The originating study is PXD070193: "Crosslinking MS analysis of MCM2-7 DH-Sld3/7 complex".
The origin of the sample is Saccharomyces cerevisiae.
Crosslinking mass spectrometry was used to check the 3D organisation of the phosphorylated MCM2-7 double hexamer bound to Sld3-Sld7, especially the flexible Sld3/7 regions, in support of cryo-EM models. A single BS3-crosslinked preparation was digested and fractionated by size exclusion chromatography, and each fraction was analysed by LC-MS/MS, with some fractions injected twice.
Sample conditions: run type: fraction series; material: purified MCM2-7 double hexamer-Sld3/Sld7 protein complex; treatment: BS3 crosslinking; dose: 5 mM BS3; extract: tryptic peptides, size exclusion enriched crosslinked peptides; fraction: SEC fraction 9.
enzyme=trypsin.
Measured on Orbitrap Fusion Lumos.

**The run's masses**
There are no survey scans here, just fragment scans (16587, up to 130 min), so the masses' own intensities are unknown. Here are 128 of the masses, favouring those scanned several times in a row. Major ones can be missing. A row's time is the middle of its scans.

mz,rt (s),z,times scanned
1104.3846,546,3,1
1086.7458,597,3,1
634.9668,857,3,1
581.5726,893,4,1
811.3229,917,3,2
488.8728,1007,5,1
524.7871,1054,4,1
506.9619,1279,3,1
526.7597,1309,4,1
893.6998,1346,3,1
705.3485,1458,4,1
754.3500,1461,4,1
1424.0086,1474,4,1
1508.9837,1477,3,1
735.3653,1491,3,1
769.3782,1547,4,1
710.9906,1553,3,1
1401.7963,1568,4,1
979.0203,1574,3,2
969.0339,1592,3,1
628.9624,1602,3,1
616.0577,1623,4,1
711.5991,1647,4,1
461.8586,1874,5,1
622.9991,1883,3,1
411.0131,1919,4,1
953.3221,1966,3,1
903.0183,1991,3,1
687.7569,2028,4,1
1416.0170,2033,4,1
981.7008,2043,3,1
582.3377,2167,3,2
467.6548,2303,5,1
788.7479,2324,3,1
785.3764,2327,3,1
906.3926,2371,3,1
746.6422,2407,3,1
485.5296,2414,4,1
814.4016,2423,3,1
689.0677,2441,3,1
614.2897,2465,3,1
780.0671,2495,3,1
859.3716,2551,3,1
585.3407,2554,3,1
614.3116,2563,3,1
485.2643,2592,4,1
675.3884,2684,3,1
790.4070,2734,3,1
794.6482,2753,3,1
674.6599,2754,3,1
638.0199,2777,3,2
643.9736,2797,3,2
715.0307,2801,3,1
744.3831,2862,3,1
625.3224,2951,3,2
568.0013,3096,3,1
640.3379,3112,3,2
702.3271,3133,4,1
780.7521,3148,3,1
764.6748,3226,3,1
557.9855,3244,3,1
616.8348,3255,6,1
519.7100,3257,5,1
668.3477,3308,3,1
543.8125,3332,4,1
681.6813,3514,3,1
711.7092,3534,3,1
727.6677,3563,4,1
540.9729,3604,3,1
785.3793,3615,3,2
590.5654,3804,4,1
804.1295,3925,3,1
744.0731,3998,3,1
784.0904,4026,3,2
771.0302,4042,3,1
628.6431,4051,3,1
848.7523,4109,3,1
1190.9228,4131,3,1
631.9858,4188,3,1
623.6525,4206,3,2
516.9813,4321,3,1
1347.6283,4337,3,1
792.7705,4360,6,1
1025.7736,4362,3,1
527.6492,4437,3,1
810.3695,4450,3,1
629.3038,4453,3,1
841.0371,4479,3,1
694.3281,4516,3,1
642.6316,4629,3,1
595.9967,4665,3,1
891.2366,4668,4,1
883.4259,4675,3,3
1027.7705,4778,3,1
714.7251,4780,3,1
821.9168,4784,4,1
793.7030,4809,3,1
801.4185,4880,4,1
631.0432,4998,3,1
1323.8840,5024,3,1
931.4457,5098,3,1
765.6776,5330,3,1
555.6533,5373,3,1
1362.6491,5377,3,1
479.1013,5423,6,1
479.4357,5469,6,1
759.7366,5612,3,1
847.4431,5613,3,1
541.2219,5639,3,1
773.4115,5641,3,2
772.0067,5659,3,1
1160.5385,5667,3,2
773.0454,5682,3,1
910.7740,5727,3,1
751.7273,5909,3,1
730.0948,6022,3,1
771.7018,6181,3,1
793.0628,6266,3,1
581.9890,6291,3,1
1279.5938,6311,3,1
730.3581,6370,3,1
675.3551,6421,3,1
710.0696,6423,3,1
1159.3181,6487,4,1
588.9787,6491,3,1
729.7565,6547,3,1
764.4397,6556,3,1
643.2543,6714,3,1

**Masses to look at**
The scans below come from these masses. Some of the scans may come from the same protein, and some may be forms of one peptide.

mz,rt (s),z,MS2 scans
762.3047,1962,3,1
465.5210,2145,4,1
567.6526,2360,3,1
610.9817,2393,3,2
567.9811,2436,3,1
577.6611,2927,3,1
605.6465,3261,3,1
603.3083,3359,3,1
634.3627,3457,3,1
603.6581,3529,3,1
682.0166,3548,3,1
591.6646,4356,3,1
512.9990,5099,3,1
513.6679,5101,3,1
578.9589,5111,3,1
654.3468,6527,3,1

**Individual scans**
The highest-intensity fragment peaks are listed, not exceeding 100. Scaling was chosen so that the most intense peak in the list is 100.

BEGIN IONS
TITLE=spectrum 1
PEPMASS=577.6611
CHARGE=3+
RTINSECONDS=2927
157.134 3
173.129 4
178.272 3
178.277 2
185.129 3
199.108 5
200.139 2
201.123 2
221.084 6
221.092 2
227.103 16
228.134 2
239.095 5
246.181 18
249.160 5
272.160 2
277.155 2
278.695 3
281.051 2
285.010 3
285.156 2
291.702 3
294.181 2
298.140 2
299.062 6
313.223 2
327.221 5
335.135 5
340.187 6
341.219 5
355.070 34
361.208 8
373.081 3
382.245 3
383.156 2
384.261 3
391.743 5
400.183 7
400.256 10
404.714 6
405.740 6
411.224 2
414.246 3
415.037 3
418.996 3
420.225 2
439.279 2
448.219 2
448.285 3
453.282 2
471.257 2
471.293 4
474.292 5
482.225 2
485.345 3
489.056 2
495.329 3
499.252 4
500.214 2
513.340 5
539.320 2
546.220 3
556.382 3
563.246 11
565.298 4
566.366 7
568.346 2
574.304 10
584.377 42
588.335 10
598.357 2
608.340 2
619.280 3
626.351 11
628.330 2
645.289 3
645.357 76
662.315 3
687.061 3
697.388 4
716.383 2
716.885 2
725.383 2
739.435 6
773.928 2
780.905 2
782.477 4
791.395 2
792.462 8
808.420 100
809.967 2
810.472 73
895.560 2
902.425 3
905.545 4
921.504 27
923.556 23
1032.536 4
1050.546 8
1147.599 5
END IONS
Best candidate: LAKSIAPEIYGNLDVK
Confidence: very high, 99%
Other candidates: n/a
From: DNA replication licensing factor MCM7 (MCM7, P38132)
Peak labels: 808.420 y7; 645.357 y6; 810.472 b8; 584.377 b6; 921.504 y8; 923.556 b9; 246.181 y2; 227.103 internal PE; 400.256 b4; 574.304 y10++; 588.335 y5; 361.208 y3; 1050.546 y9; 792.462 b8-H2O; 566.366 b6-H2O; 400.183 internal GNLD; 405.740 b8++; 340.187 internal PEI; 404.714 y7++; 513.340 b5; 341.219 b7++; 1147.599 y10; 474.292 y4; 249.160 internal IY-CO; 335.135 internal YGN; 199.108 internal PE-CO; 905.545 b9-H2O; 782.477 a8; 1032.536 y9-H2O; 565.298 y10-H2O++; 173.129 internal SI-CO; 157.134 a2; 185.129 b2; 495.329 b5-H2O; 556.382 a6; 382.245 b4-H2O; 485.345 a5; 201.123 internal SI; 895.560 a9; 453.282 b9-H2O++; 773.928 y14++; 448.219 internal IYGN; 200.139 internal AK; 228.134 internal NL; 628.330 y6-NH3; 298.140 internal APE; 411.224 internal IAPE; 791.395 y7-NH3; 272.160 internal SIA; 285.156 internal GNL; 277.155 internal IY; 313.223 b3; 221.092 internal YG

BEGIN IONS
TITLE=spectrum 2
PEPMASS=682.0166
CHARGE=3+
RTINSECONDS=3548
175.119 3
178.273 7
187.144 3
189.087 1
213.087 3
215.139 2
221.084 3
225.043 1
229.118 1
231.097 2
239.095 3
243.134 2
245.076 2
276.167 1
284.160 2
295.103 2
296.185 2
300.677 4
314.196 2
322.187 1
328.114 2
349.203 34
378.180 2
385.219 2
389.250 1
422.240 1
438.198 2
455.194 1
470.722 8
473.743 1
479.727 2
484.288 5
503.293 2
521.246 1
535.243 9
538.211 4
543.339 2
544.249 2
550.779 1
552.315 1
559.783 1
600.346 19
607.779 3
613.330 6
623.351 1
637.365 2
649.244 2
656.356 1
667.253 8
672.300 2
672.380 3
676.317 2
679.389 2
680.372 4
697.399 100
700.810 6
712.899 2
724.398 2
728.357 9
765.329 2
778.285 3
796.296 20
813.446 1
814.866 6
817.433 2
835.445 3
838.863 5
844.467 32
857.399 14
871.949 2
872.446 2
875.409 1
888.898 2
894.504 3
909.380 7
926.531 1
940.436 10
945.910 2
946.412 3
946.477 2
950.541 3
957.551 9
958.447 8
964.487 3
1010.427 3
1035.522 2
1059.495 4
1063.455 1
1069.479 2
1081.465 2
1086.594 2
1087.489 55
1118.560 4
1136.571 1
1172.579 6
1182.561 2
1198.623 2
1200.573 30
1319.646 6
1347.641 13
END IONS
Best candidate: REVVEDETELFPPNLTR
Confidence: very high, 99%
Other candidates: n/a
From: DNA replication licensing factor MCM7 (MCM7, P38132)
Peak labels: 697.399 y6; 1087.489 b9; 349.203 y6++; 844.467 y7; 1200.573 b10; 600.346 y5; 857.399 b7; 1347.641 b11; 940.436 b8-H2O; 957.551 y8; 728.357 b6; 535.243 b9-H2O++; 470.722 b8-H2O++; 958.447 b8; 1319.646 a11; 613.330 b5; 1172.579 a10; 484.288 b4; 300.677 y5++; 1059.495 a9; 680.372 y6-NH3; 175.119 y1; 213.087 internal ET-H2O; 187.144 internal LT-CO; 544.249 b9++; 231.097 internal ET; 1086.594 y9; 243.134 internal EL; 1069.479 b9-H2O; 479.727 b8++; 503.293 y4; 215.139 internal LT; 1182.561 b10-H2O; 245.076 internal ED; 679.389 y6-H2O; 385.219 b3; 422.240 internal PPNL; 276.167 y2; 229.118 internal EV; 389.250 y3

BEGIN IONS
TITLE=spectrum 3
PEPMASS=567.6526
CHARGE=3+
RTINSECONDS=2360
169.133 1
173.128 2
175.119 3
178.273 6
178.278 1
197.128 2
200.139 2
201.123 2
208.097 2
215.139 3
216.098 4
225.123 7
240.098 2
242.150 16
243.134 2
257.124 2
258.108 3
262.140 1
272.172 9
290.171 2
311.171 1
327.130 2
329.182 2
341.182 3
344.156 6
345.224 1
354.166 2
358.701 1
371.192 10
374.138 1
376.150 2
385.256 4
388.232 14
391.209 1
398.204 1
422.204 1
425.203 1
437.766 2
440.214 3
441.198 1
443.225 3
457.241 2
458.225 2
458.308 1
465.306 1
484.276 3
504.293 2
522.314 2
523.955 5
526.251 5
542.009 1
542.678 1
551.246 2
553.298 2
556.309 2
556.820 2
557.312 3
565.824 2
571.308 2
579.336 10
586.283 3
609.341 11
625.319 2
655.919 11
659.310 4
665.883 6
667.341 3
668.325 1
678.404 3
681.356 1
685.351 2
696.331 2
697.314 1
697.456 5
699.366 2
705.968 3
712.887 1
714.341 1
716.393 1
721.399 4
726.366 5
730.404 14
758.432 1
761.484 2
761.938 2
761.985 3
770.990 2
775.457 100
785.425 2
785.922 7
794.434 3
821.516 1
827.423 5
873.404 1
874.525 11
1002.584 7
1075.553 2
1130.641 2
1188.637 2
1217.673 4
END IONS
Best candidate: IQELSQQVPVGHIPR
Confidence: very high, 99%
Other candidates: n/a
From: DNA replication licensing factor MCM7 (MCM7, P38132)
Peak labels: 775.457 y7; 242.150 b2; 388.232 y7++; 730.404 y13++; 874.525 y8; 609.341 y11++; 579.336 y5; 371.192 b3; 272.172 y2; 1002.584 y9; 785.922 y14-NH3++; 225.123 b2-NH3; 665.883 y12++; 344.156 internal SQQ; 827.423 b7; 385.256 y3; 216.098 internal SQ; 721.399 y13-H2O++; 1217.673 y11; 175.119 y1; 443.225 internal SQQV; 678.404 y6; 557.312 y10-NH3++; 258.108 internal QE; 794.434 y14++; 484.276 b4; 215.139 internal EL-CO; 457.241 internal LSQQ; 240.098 internal QE-H2O; 437.766 y8++; 504.293 internal PVGHI; 553.298 b5-H2O; 522.314 y4; 354.166 b3-NH3; 243.134 internal EL; 1130.641 y10; 699.366 b6; 290.171 y5++; 458.225 internal QELS; 173.128 internal LS-CO; 197.128 internal VP; 565.824 y10++; 201.123 internal LS; 785.425 y14-H2O++; 257.124 internal QQ; 329.182 internal LSQ; 571.308 b5; 169.133 internal VP-CO; 681.356 b6-H2O; 758.432 y7-NH3; 391.209 internal PVGH; 311.171 internal LSQ-H2O

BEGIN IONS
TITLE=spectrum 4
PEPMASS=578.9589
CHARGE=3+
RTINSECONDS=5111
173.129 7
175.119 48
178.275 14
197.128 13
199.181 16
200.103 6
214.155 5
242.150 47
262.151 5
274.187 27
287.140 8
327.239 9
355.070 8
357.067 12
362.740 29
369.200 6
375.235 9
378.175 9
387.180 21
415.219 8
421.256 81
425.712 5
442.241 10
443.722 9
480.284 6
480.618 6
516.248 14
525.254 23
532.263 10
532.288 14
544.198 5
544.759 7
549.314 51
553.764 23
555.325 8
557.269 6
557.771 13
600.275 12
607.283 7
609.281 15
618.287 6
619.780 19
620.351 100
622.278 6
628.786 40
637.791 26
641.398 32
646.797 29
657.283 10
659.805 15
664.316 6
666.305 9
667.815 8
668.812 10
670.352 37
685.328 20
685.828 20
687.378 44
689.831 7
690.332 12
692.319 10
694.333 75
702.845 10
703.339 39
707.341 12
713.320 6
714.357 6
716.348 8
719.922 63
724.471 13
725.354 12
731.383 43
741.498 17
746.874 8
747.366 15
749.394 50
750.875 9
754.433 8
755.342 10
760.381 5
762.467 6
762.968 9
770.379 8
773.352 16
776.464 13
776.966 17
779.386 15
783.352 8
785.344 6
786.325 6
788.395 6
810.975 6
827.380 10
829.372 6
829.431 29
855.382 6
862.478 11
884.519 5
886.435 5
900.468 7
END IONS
Best candidate: AGLLTETYLEAQFVR plus an aluminium ion in place of three protons (+23.958 Da), site not determined
Confidence: high, 90%
Other candidates: n/a
From: DNA replication licensing factor MCM7 (MCM7, P38132)
Peak labels: 620.351 y5; 421.256 y3; 549.314 y4; 175.119 y1; 242.150 b3; 274.187 y2; 525.254 y8++; 387.180 y6++; 773.352 y6; 747.366 y12++; 516.248 y8-H2O++; 532.288 y4-NH3; 755.342 y6-H2O; 378.175 y6-H2O++; 443.722 y7++; 886.435 y7; 214.155 a3

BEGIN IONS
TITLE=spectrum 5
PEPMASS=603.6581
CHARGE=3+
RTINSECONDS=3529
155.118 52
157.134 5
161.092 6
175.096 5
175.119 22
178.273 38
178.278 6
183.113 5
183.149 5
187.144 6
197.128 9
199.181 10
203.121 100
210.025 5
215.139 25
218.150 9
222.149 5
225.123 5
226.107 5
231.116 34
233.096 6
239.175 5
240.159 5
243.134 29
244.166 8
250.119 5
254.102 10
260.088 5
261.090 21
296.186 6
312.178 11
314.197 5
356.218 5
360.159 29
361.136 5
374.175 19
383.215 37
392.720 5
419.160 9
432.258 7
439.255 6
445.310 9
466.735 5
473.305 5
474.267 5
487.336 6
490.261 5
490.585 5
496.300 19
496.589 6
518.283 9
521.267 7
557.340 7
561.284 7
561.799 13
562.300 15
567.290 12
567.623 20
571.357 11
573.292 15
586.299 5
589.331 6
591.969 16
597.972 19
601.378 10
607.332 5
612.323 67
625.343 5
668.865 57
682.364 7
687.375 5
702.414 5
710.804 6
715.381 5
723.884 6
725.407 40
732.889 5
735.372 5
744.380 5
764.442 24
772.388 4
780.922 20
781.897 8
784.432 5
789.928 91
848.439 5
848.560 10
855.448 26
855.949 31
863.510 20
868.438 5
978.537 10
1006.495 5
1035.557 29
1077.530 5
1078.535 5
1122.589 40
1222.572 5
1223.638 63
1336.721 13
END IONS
Best candidate: VMELITSGDVYNRLAK
Confidence: very high, 99%
Other candidates: n/a
From: DNA replication licensing factor MCM7 (MCM7, P38132)
Peak labels: 203.121 a2; 789.928 y14++; 612.323 y11++; 1223.638 y11; 668.865 y12++; 1122.589 y10; 725.407 y13++; 231.116 b2; 855.949 y15++ M+1; 1035.557 y9; 360.159 b3; 243.134 internal EL; 855.448 y15++; 215.139 internal IT; 764.442 y6; 261.090 internal ME; 780.922 y14-H2O++; 863.510 y7; 374.175 internal MEL; 562.300 y10++ M+1; 1336.721 y12; 561.799 y10++; 978.537 y8; 601.378 y5; 218.150 y2; 197.128 internal IT-H2O; 518.283 y9++; 432.258 y7++; 487.336 y4; 187.144 internal IT-CO; 233.096 internal ME-CO; 225.123 internal EL-H2O; 356.218 internal ELI; 361.136 internal TSGD; 260.088 internal SGD; 687.375 b6

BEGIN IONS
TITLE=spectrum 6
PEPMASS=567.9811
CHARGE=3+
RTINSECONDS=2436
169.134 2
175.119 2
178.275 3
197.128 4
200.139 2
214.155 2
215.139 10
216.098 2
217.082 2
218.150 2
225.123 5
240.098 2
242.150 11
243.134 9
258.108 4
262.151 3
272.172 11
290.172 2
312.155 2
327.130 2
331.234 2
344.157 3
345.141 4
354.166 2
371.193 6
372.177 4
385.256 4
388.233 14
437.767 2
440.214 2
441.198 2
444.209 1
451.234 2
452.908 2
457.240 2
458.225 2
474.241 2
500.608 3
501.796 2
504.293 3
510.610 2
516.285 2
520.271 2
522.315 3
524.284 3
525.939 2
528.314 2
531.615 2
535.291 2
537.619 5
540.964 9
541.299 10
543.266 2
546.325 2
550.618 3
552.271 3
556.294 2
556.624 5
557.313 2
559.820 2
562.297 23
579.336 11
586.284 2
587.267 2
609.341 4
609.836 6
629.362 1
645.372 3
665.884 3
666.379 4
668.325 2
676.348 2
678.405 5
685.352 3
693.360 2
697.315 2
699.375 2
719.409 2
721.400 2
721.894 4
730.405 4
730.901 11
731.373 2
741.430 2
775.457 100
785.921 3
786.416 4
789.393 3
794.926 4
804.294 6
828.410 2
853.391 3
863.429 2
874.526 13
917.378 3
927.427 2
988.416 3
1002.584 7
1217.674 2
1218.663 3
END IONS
Compared with scan 3, the neutral mass is about 0.99 Da heavier. Shared peaks include that scan's y5, y5++, y6, y7, y7++, y8, y8++ and y9. Moved by the same mass, divided by the ion's charge: that scan's b7 to 828.410, y11 to 1218.663, y11++ to 609.836, y12++ to 666.379, y13++ to 730.901.
Best candidate: IQELSQ[Deamidated]QVPVGHIPR
Confidence: moderate, 65%
Other candidates: IQ[Deamidated]ELSQQVPVGHIPR (very low, 25%)
The fragments leave the site open.
From: DNA replication licensing factor MCM7 (MCM7, P38132)
Peak labels for the leading candidate: 775.457 y7; 388.233 y7++; 874.526 y8; 579.336 y5; 730.901 y13++; 242.150 b2; 272.172 y2; 215.139 internal EL-CO; 243.134 internal EL; 1002.584 y9; 371.193 b3; 609.836 y11++; 678.405 y6; 225.123 b2-NH3; 345.141 internal SQ[Deamidated]Q; 666.379 y12++; 794.926 y14++; 258.108 internal QE; 197.128 internal VP; 385.256 y3; 786.416 y14-NH3++; 721.894 y13-H2O++; 1218.663 y11; 785.921 y14-H2O++; 522.315 y4; 504.293 internal PVGHI; 458.225 internal QELS; 354.166 b3-NH3; 828.410 b7; 437.767 y8++; 327.130 internal SQ[Deamidated]Q-H2O; 214.155 a2; 175.119 y1; 501.796 y9++; 240.098 internal QE-H2O; 290.172 y5++; 169.134 internal VP-CO; 217.082 internal SQ[Deamidated]; 444.209 internal SQ[Deamidated]QV

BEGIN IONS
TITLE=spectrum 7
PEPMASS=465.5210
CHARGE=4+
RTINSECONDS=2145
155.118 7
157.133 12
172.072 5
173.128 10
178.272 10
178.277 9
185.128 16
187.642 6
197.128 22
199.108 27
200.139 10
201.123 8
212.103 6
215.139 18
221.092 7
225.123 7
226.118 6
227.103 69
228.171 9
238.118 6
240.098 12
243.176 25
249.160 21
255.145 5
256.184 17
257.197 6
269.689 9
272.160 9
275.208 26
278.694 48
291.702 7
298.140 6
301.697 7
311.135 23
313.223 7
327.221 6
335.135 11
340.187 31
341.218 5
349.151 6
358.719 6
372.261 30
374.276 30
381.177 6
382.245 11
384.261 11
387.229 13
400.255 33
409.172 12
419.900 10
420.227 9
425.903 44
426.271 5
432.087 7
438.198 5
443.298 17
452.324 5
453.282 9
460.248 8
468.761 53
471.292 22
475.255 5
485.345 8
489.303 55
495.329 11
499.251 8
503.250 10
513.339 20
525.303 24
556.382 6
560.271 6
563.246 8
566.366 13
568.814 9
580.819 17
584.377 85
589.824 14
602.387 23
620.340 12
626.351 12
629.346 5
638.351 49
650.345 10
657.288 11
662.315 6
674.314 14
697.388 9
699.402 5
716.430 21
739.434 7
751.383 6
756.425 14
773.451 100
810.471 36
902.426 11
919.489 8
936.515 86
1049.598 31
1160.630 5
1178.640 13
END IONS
Compared with scan 1, this peptide measures about 128.09 Da heavier. Recurring here: scan 1's b2, b3, b4, b5, b6, b7++ and b8. Shifted by that mass: that scan's y2 to 374.276 (y3 here), y3 to 489.303 (y4 here), y4 to 602.387 (y5 here), y5 to 716.430 (y6 here), y6 to 773.451 (y7 here).
Best candidate: LAKSIAPEIYGNLDVKK
Confidence: very high, 99%
Other candidates: n/a
From: DNA replication licensing factor MCM7 (MCM7, P38132)
Peak labels: 773.451 y7; 936.515 y8; 584.377 b6; 227.103 internal PE; 489.303 y4; 468.761 y8++; 638.351 y11++; 425.903 y11+++; 810.471 b8; 400.255 b4; 340.187 internal PEI; 1049.598 y9; 374.276 y3; 372.261 a4; 199.108 internal PE-CO; 275.208 y2; 525.303 y9++; 602.387 y5; 471.292 y4-H2O; 716.430 y6; 513.339 b5; 580.819 y10-H2O++; 185.128 b2; 589.824 y10++; 756.425 y7-NH3; 674.314 internal PEIYGN; 387.229 y7++; 1178.640 y10; 566.366 b6-H2O; 157.133 a2; 620.340 b12-H2O++; 335.135 internal YGN; 495.329 b5-H2O; 382.245 b4-H2O; 173.128 internal SI-CO; 200.139 internal AK; 503.250 internal PEIY; 228.171 internal VK; 272.160 internal SIA; 485.345 a5; 919.489 y8-NH3; 201.123 internal SI; 460.248 y8-NH3++; 301.697 y5++; 221.092 internal YG; 313.223 b3; 556.382 a6; 187.642 y3++; 298.140 internal APE; 358.719 y6++; 560.271 internal PEIYG; 257.197 y2-H2O; 341.218 b7++; 1160.630 y10-H2O; 699.402 y6-NH3; 629.346 b12++; 172.072 internal GN

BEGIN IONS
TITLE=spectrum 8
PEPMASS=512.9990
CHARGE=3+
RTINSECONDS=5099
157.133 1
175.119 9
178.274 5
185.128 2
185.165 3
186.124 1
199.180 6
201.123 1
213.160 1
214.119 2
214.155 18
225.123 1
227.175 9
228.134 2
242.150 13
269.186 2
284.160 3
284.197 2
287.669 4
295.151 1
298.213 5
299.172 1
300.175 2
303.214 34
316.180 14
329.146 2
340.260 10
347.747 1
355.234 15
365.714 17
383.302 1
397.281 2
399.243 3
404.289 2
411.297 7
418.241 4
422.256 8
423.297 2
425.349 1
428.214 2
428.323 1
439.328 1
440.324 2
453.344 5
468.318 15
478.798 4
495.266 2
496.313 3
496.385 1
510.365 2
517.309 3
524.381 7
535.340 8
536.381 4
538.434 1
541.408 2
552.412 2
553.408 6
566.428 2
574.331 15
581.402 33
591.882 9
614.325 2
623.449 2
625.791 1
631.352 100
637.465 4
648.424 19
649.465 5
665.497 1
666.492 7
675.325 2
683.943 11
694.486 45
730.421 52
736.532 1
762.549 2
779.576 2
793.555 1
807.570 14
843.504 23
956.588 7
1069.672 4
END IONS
Best candidate: K[Acetyl]ALLLLLVGGVDKR
Confidence: low, 50%
Other candidates: [Acetyl]-KALLLLLVGGVDKR (low, 40%)
The fragments leave the site open.
From: DNA replication licensing factor MCM7 (MCM7, P38132)
Peak labels for the leading candidate: 631.352 y6; 730.421 y7; 694.486 b6; 303.214 y2; 581.402 b5; 843.504 y8; 648.424 y12++; 214.155 a2; 365.714 y7++; 355.234 b3; 574.331 y5; 468.318 b4; 807.570 b7; 316.180 y6++; 242.150 b2; 683.943 y13++; 340.260 internal LLL; 175.119 y1; 591.882 y11++; 227.175 internal LL; 422.256 y8++; 535.340 y10++; 956.588 y9; 411.297 internal ALLL; 666.492 a6; 553.408 a5; 199.180 internal LL-CO; 298.213 internal ALL; 453.344 internal LLLL; 478.798 y9++; 1069.672 y10; 287.669 y5++; 418.241 y3; 185.165 internal LV-CO; 517.309 y4; 404.289 b7++; 614.325 y6-NH3; 779.576 a7; 440.324 a4; 329.146 internal GGVD; 214.119 internal VGG; 185.128 internal AL; 213.160 internal LV; 439.328 internal LLLV; 225.123 b2-NH3; 347.747 b6++; 157.133 internal AL-CO

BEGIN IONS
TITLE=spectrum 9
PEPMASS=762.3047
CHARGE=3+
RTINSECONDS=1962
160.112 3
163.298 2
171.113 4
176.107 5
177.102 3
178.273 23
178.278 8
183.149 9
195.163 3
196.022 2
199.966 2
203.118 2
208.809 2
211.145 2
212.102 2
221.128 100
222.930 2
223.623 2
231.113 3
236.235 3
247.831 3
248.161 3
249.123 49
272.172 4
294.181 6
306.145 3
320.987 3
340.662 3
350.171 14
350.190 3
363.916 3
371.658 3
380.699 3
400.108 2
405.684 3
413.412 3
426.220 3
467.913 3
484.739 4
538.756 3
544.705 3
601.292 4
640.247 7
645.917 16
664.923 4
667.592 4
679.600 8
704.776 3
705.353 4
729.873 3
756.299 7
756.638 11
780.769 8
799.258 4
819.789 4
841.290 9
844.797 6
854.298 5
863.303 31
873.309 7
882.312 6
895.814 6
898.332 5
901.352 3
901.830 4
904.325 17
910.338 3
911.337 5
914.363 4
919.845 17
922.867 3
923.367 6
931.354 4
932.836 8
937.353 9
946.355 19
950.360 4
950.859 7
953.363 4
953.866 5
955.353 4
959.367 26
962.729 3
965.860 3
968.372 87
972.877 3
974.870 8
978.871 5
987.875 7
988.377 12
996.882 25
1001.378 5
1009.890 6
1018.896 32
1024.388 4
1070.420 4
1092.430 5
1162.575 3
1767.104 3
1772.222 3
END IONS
Best candidate: TFTPLSEC[Carbamidomethyl]TSEEC[Carbamidomethyl]SQNQTK + a calcium ion in place of two protons (+37.947 Da) (site open)
Confidence: low, 40%
Other candidates: n/a
From: DNA replication licensing factor MCM7 (MCM7, P38132), if the peptide is right
Peak labels: 221.128 a2; 968.372 y16++; 249.123 b2; 1018.896 y17++; 863.303 y14++; 959.367 y16-H2O++; 919.845 y15++; 645.917 y16+++; 350.171 b3; 756.638 precursor-H2O+++ M+1; 183.149 internal PL-CO; 679.600 y17+++; 756.299 precursor-H2O+++; 1009.890 y17-H2O++; 1092.430 y18++; 854.298 y14-H2O++; 911.337 y15-NH3++; 819.789 y13++; 705.353 y6; 601.292 y5-NH3; 248.161 y2; 231.113 b2-H2O; 211.145 internal PL

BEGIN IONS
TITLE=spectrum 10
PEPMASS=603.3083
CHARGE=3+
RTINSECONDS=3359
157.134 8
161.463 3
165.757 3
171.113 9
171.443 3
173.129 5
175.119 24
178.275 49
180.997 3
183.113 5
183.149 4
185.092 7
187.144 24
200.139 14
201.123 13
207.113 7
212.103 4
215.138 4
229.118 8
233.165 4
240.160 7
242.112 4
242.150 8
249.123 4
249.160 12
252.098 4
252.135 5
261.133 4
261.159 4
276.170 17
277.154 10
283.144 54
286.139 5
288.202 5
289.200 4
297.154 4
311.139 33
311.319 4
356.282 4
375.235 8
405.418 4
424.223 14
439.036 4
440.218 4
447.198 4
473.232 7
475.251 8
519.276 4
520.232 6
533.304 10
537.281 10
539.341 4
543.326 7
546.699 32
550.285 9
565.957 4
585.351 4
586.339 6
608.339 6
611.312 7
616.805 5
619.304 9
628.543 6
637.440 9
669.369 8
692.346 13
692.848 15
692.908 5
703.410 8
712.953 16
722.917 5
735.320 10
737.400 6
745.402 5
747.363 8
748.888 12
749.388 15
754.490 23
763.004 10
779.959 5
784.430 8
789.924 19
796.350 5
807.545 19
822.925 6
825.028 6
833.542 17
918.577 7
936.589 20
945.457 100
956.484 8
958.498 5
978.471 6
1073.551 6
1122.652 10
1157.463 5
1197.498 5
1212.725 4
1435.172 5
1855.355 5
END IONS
Best candidate: YFLYFKPLSQNC[Carbamidomethyl]AR with an M+1 precursor
Confidence: very high, 98%
Other candidates: n/a
From: DNA replication licensing factor MCM7 (MCM7, P38132)
Peak labels: 945.457 y8; 283.144 a2; 311.139 b2; 175.119 y1; 749.388 y12++ M+1; 692.848 b11-NH3++; 424.223 b3; 692.346 y11++; 748.888 y12++; 537.281 y9++; 735.320 y6; 473.232 y8++; 520.232 y4; 1073.551 y9

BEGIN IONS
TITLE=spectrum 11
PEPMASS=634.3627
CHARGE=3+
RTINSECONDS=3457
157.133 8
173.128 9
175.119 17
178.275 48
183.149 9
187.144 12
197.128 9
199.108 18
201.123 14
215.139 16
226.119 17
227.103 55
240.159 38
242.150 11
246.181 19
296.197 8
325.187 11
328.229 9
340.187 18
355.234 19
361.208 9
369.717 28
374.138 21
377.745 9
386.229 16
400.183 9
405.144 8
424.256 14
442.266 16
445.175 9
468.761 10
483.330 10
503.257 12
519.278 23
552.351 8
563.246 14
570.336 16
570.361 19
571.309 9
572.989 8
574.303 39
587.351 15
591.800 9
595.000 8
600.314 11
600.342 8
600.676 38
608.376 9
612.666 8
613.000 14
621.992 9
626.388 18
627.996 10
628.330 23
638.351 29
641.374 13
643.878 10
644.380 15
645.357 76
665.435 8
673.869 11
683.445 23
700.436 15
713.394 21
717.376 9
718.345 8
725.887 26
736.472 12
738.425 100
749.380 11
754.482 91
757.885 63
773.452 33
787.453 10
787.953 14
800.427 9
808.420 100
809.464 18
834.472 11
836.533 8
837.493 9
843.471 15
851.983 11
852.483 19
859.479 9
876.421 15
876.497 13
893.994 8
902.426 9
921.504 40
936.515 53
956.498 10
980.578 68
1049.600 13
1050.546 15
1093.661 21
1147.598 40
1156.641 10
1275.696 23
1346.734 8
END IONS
Best candidate: LAK[Acetyl]SIAPEIYGNLDVKK
Confidence: very low, 25%
Other candidates: [Acetyl]-LAKSIAPEIYGNLDVKK (very low, 10%)
The fragments leave the site open.
From: DNA replication licensing factor MCM7 (MCM7, P38132), if the peptide is right
Peak labels for the leading candidate: 936.515 y8; 773.452 y7; 638.351 y11++; 1275.696 y11; 355.234 b3; 852.483 b8; 626.388 b6; 442.266 b4; 424.256 b4-H2O; 1049.600 y9; 834.472 b8-H2O; 673.869 y12++; 468.761 y8++; 608.376 b6-H2O; 157.133 a2; 572.989 y15+++; 1346.734 y12

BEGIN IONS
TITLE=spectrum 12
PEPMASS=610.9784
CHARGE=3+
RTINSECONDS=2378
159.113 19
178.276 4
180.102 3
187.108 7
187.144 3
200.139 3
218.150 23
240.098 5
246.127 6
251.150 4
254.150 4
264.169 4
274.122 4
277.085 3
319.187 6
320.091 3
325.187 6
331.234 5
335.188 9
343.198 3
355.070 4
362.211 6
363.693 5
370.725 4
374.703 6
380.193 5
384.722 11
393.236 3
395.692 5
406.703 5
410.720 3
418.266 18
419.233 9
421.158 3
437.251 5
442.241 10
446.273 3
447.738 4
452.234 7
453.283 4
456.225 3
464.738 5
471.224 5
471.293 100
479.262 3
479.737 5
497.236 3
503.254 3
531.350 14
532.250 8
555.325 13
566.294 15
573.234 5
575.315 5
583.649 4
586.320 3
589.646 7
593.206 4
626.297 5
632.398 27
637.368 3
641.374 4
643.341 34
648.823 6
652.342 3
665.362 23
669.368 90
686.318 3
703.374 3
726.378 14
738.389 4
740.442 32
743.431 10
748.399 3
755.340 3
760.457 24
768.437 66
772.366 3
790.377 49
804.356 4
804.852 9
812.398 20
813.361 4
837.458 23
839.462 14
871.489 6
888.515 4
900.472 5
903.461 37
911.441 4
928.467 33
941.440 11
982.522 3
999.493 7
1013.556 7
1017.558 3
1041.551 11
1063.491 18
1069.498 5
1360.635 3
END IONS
Best candidate: IRGDINVC[Carbamidomethyl]LM[Oxidation]GDPGVAK
Confidence: very high, 99%
Other candidates: n/a
From: DNA replication licensing factor MCM7 (MCM7, P38132)
Peak labels: 471.293 y5; 669.368 b6; 768.437 b7; 790.377 y8; 903.461 y9; 643.341 y7; 928.467 b8; 740.442 a7; 218.150 y2; 159.113 y3++; 1063.491 y10; 726.378 y8-CH4SO; 839.462 y9-CH4SO; 555.325 b5; 384.722 b7++; 1041.551 b9; 442.241 b4; 335.188 b6++; 532.250 y10++; 1013.556 a9; 452.234 y9++; 999.493 y10-CH4SO; 589.646 precursor-CH4SO+++; 325.187 internal PGVA; 246.127 internal C[Carbamidomethyl]L-CO; 900.472 a8; 363.693 y8-CH4SO++; 395.692 y8++; 464.738 b8++; 911.441 b8-NH3; 641.374 a6; 254.150 internal PGV; 274.122 internal C[Carbamidomethyl]L; 421.158 internal C[Carbamidomethyl]LM[Oxidation]; 586.320 y6; 652.342 b6-NH3; 1360.635 b12; 200.139 y2-H2O; 456.225 b8-NH3++; 320.091 internal M[Oxidation]GD; 772.366 y8-H2O

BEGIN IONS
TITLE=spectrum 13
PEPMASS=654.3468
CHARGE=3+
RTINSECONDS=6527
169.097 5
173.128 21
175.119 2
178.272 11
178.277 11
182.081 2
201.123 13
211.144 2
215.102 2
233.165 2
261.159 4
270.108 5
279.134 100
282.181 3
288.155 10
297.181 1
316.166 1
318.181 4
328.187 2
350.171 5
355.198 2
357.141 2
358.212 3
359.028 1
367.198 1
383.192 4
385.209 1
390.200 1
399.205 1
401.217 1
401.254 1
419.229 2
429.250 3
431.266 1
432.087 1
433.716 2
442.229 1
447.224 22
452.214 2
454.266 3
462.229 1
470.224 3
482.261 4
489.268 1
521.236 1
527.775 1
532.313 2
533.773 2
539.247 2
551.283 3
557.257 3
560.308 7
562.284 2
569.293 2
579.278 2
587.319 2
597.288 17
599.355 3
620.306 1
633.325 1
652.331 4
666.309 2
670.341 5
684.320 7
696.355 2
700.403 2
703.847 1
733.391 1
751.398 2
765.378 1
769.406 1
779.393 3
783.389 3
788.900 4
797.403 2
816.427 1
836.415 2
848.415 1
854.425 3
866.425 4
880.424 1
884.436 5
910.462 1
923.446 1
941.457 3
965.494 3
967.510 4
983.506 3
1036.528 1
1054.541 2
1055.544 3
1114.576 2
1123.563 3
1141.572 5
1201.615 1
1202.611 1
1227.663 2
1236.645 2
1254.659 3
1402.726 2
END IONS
Best candidate: SLSPGDIVDVTGIFLPAPY
Confidence: very high, 99%
Other candidates: n/a
From: DNA replication licensing factor MCM7 (MCM7, P38132)
Peak labels: 279.134 y2; 447.224 y4; 173.128 a2; 597.288 internal PGDIVD; 201.123 b2; 288.155 b3; 560.308 y5; 670.341 b7; 270.108 internal PGD; 1141.572 b12; 884.436 b9; 350.171 y3; 169.097 internal PA; 383.192 internal PGDI; 482.261 internal PGDIV; 866.425 b9-H2O; 318.181 internal GIF; 652.331 b7-H2O; 261.159 internal IF; 983.506 b10; 1123.563 b12-H2O; 429.250 internal FLPA; 557.257 b6; 1254.659 b13; 358.212 internal FLP; 965.494 b10-H2O; 282.181 internal LPA; 355.198 internal LSPG; 357.141 internal SPGD; 211.144 internal LP; 215.102 internal VD; 539.247 b6-H2O; 1236.645 b13-H2O; 419.229 internal TGIF; 233.165 internal IF-CO; 328.187 internal DIV; 751.398 b8-H2O; 182.081 y1; 442.229 b5; 431.266 internal GIFL; 769.406 b8; 385.209 b4; 367.198 b4-H2O

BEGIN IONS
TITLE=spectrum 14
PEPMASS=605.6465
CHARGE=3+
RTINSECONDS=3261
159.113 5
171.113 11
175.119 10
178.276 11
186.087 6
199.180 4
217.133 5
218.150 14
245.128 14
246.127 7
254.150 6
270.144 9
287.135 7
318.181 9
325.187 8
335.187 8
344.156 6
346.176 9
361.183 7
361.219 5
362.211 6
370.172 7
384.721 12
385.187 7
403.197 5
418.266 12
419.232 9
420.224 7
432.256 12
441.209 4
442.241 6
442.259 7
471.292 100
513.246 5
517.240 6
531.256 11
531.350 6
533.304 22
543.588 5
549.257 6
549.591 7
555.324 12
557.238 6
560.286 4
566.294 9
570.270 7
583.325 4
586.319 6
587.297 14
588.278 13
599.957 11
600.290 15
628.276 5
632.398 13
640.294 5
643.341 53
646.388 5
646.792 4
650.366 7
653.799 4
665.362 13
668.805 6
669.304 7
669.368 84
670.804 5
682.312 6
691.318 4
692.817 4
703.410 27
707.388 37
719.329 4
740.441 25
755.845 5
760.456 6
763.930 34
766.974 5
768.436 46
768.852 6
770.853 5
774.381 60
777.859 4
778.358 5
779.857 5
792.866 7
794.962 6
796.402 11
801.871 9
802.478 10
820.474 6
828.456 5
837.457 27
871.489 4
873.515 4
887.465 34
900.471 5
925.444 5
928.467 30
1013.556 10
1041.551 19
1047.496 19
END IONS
Relative to scan 12, this peptide measures about 16.00 Da lighter. Recurring here: scan 12's b7++, b8, b9, y2, y3++, y5, y6 and y7. Shifted by that mass: scan 12's y8 to 774.381, y9 to 887.465, y10 to 1047.496.
Best candidate: IRGDINVC[Carbamidomethyl]LMGDPGVAK
Confidence: very high, 99%
Other candidates: n/a
From: DNA replication licensing factor MCM7 (MCM7, P38132)
Peak labels: 471.292 y5; 669.368 b6; 774.381 y8; 643.341 y7; 768.436 b7; 887.465 y9; 928.467 b8; 740.441 a7; 1041.551 b9; 1047.496 y10; 218.150 y2; 384.721 b7++; 555.324 b5; 171.113 internal VA; 1013.556 a9; 335.187 b6++; 325.187 internal PGVA; 254.150 internal PGV; 442.241 b4; 586.319 y6; 900.471 a8; 159.113 y3++

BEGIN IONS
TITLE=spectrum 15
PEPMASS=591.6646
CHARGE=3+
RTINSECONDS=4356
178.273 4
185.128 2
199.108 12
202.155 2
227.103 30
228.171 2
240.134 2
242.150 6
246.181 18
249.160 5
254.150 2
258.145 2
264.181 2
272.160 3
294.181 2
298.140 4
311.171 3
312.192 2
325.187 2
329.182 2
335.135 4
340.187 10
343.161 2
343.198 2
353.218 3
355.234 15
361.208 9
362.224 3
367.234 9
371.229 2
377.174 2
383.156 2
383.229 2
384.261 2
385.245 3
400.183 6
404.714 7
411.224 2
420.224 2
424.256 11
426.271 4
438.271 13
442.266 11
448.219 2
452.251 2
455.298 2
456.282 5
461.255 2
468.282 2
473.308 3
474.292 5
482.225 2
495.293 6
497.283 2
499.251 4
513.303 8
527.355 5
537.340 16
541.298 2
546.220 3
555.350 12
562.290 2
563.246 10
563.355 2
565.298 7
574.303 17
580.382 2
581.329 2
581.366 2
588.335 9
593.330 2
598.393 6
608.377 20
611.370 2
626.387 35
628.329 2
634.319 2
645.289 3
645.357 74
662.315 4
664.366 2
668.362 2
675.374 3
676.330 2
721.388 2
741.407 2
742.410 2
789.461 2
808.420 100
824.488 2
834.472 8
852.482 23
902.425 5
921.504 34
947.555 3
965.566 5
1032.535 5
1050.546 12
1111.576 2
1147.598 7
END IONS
Against scan 1, the neutral mass is about 42.01 Da heavier. Shared peaks include that scan's y5, y6, y7, y7++, y8, y9, y10 and y10++. Moved by the same mass, divided by the ion's charge: scan 1's b3 to 355.234, b4 to 442.266, b5 to 555.350, b6 to 626.387, b7++ to 362.224.
Best candidate: LAK[Acetyl]SIAPEIYGNLDVK
Confidence: high, 85%
Other candidates: n/a
From: DNA replication licensing factor MCM7 (MCM7, P38132)
Peak labels: 808.420 y7; 645.357 y6; 626.387 b6; 921.504 y8; 227.103 internal PE; 852.482 b8; 608.377 b6-H2O; 246.181 y2; 574.303 y10++; 537.340 b5-H2O; 355.234 b3; 1050.546 y9; 555.350 b5; 199.108 internal PE-CO; 442.266 b4; 424.256 b4-H2O; 340.187 internal PEI; 361.208 y3; 588.335 y5; 834.472 b8-H2O; 404.714 y7++; 565.298 y10-H2O++; 1147.598 y10; 400.183 internal GNLD; 598.393 a6; 242.150 internal AK[Acetyl]; 965.566 b9; 474.292 y4; 1032.535 y9-H2O; 527.355 a5; 456.282 y4-H2O; 335.135 internal YGN; 298.140 internal APE; 362.224 b7++; 353.218 b7-H2O++; 311.171 internal AK[Acetyl]S-H2O; 272.160 internal SIA; 947.555 b9-H2O; 628.329 y6-NH3; 371.229 internal K[Acetyl]SI; 461.255 y8++; 185.128 b2; 240.134 internal K[Acetyl]S-H2O; 254.150 internal SIA-H2O; 258.145 internal K[Acetyl]S; 343.198 y3-H2O; 593.330 b11++; 448.219 internal IYGN; 343.161 internal NLD; 452.251 y8-H2O++; 329.182 internal AK[Acetyl]S; 228.171 y2-H2O; 824.488 a8; 411.224 internal IAPE

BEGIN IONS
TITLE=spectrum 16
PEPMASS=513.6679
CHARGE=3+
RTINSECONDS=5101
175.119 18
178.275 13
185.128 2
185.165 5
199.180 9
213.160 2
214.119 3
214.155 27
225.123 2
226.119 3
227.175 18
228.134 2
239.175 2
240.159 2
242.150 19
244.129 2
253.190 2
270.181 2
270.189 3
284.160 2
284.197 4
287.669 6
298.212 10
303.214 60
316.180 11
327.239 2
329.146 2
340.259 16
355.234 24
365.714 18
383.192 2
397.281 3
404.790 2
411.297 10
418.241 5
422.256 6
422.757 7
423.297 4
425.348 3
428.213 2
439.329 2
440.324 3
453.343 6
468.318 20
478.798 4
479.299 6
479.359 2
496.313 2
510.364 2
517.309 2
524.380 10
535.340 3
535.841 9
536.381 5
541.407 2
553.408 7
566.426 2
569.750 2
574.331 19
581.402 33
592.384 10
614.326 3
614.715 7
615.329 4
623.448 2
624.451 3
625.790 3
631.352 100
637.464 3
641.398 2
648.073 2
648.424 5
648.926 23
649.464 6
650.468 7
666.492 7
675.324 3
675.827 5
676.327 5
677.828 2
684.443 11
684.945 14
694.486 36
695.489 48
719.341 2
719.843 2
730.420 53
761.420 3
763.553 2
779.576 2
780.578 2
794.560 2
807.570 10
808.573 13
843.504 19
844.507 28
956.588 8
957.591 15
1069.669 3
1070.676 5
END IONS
Best candidate: K[Acetyl]ALLLLLVGGVDKR with an M+2 precursor
Confidence: high, 95%
Other candidates: n/a
From: DNA replication licensing factor MCM7 (MCM7, P38132)
Peak labels: 631.352 y6; 303.214 y2; 730.420 y7; 695.489 b6 M+1; 694.486 b6; 581.402 b5; 844.507 y8 M+1; 214.155 a2; 355.234 b3; 648.926 y12++ M+1; 468.318 b4; 843.504 y8; 242.150 b2; 574.331 y5; 175.119 y1; 365.714 y7++; 227.175 internal LL; 340.259 internal LLL; 957.591 y9 M+1; 808.573 b7 M+1; 316.180 y6++; 411.297 internal ALLL; 807.570 b7; 298.212 internal ALL; 199.180 internal LL-CO; 535.841 y10++ M+1; 956.588 y9; 666.492 a6; 553.408 a5; 422.757 y8++ M+1; 422.256 y8++; 479.299 y9++ M+1; 453.343 internal LLLL; 287.669 y5++; 185.165 internal LV-CO; 1070.676 y10 M+1; 648.424 y12++; 418.241 y3; 478.798 y9++; 615.329 y6-NH3 M+1; 535.340 y10++; 440.324 a4; 1069.669 y10; 614.326 y6-NH3; 214.119 internal VGG; 185.128 internal AL; 780.578 a7 M+1; 213.160 internal LV; 439.329 internal LLLV; 244.129 internal DK; 517.309 y4; 327.239 a3; 779.576 a7; 270.181 internal LVG; 329.146 internal GGVD; 225.123 b2-NH3

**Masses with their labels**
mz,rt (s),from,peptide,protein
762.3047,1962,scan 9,"TFTPLSEC[Carbamidomethyl]TSEEC[Carbamidomethyl]SQNQTK, carrying a calcium ion in place of two protons (+37.947 Da) at an undetermined site (only a guess)","MCM7, if the peptide is right"
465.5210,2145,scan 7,LAKSIAPEIYGNLDVKK,MCM7
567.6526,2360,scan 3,IQELSQQVPVGHIPR,MCM7
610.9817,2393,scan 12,IRGDINVC[Carbamidomethyl]LM[Oxidation]GDPGVAK,MCM7
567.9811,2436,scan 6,IQELSQ[Deamidated]QVPVGHIPR (site uncertain),MCM7
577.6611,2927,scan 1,LAKSIAPEIYGNLDVK,MCM7
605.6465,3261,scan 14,IRGDINVC[Carbamidomethyl]LMGDPGVAK,MCM7
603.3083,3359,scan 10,YFLYFKPLSQNC[Carbamidomethyl]AR with an M+1 precursor,MCM7
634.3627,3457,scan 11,LAK[Acetyl]SIAPEIYGNLDVKK (only a guess),"MCM7, if the peptide is right"
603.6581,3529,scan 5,VMELITSGDVYNRLAK,MCM7
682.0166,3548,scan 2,REVVEDETELFPPNLTR,MCM7
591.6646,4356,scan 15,LAK[Acetyl]SIAPEIYGNLDVK,MCM7
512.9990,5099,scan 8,K[Acetyl]ALLLLLVGGVDKR (site uncertain),MCM7
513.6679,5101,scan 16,K[Acetyl]ALLLLLVGGVDKR with an M+2 precursor,MCM7
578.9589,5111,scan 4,"AGLLTETYLEAQFVR plus an aluminium ion in place of three protons (+23.958 Da), site not determined",MCM7
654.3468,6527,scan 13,SLSPGDIVDVTGIFLPAPY,MCM7

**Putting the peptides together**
- Scans 1, 2, 3, 4, 5, 6, 7, 8, 10, 12, 13, 14, 15 and 16: 10 peptides of DNA replication licensing factor MCM7 (MCM7, P38132). These scans cover residues 182-198, 200-213, 315-329, 342-360, 368-382, 401-443 and 450-466 of its 845 residues. Scans 9 and 11 may belong here too.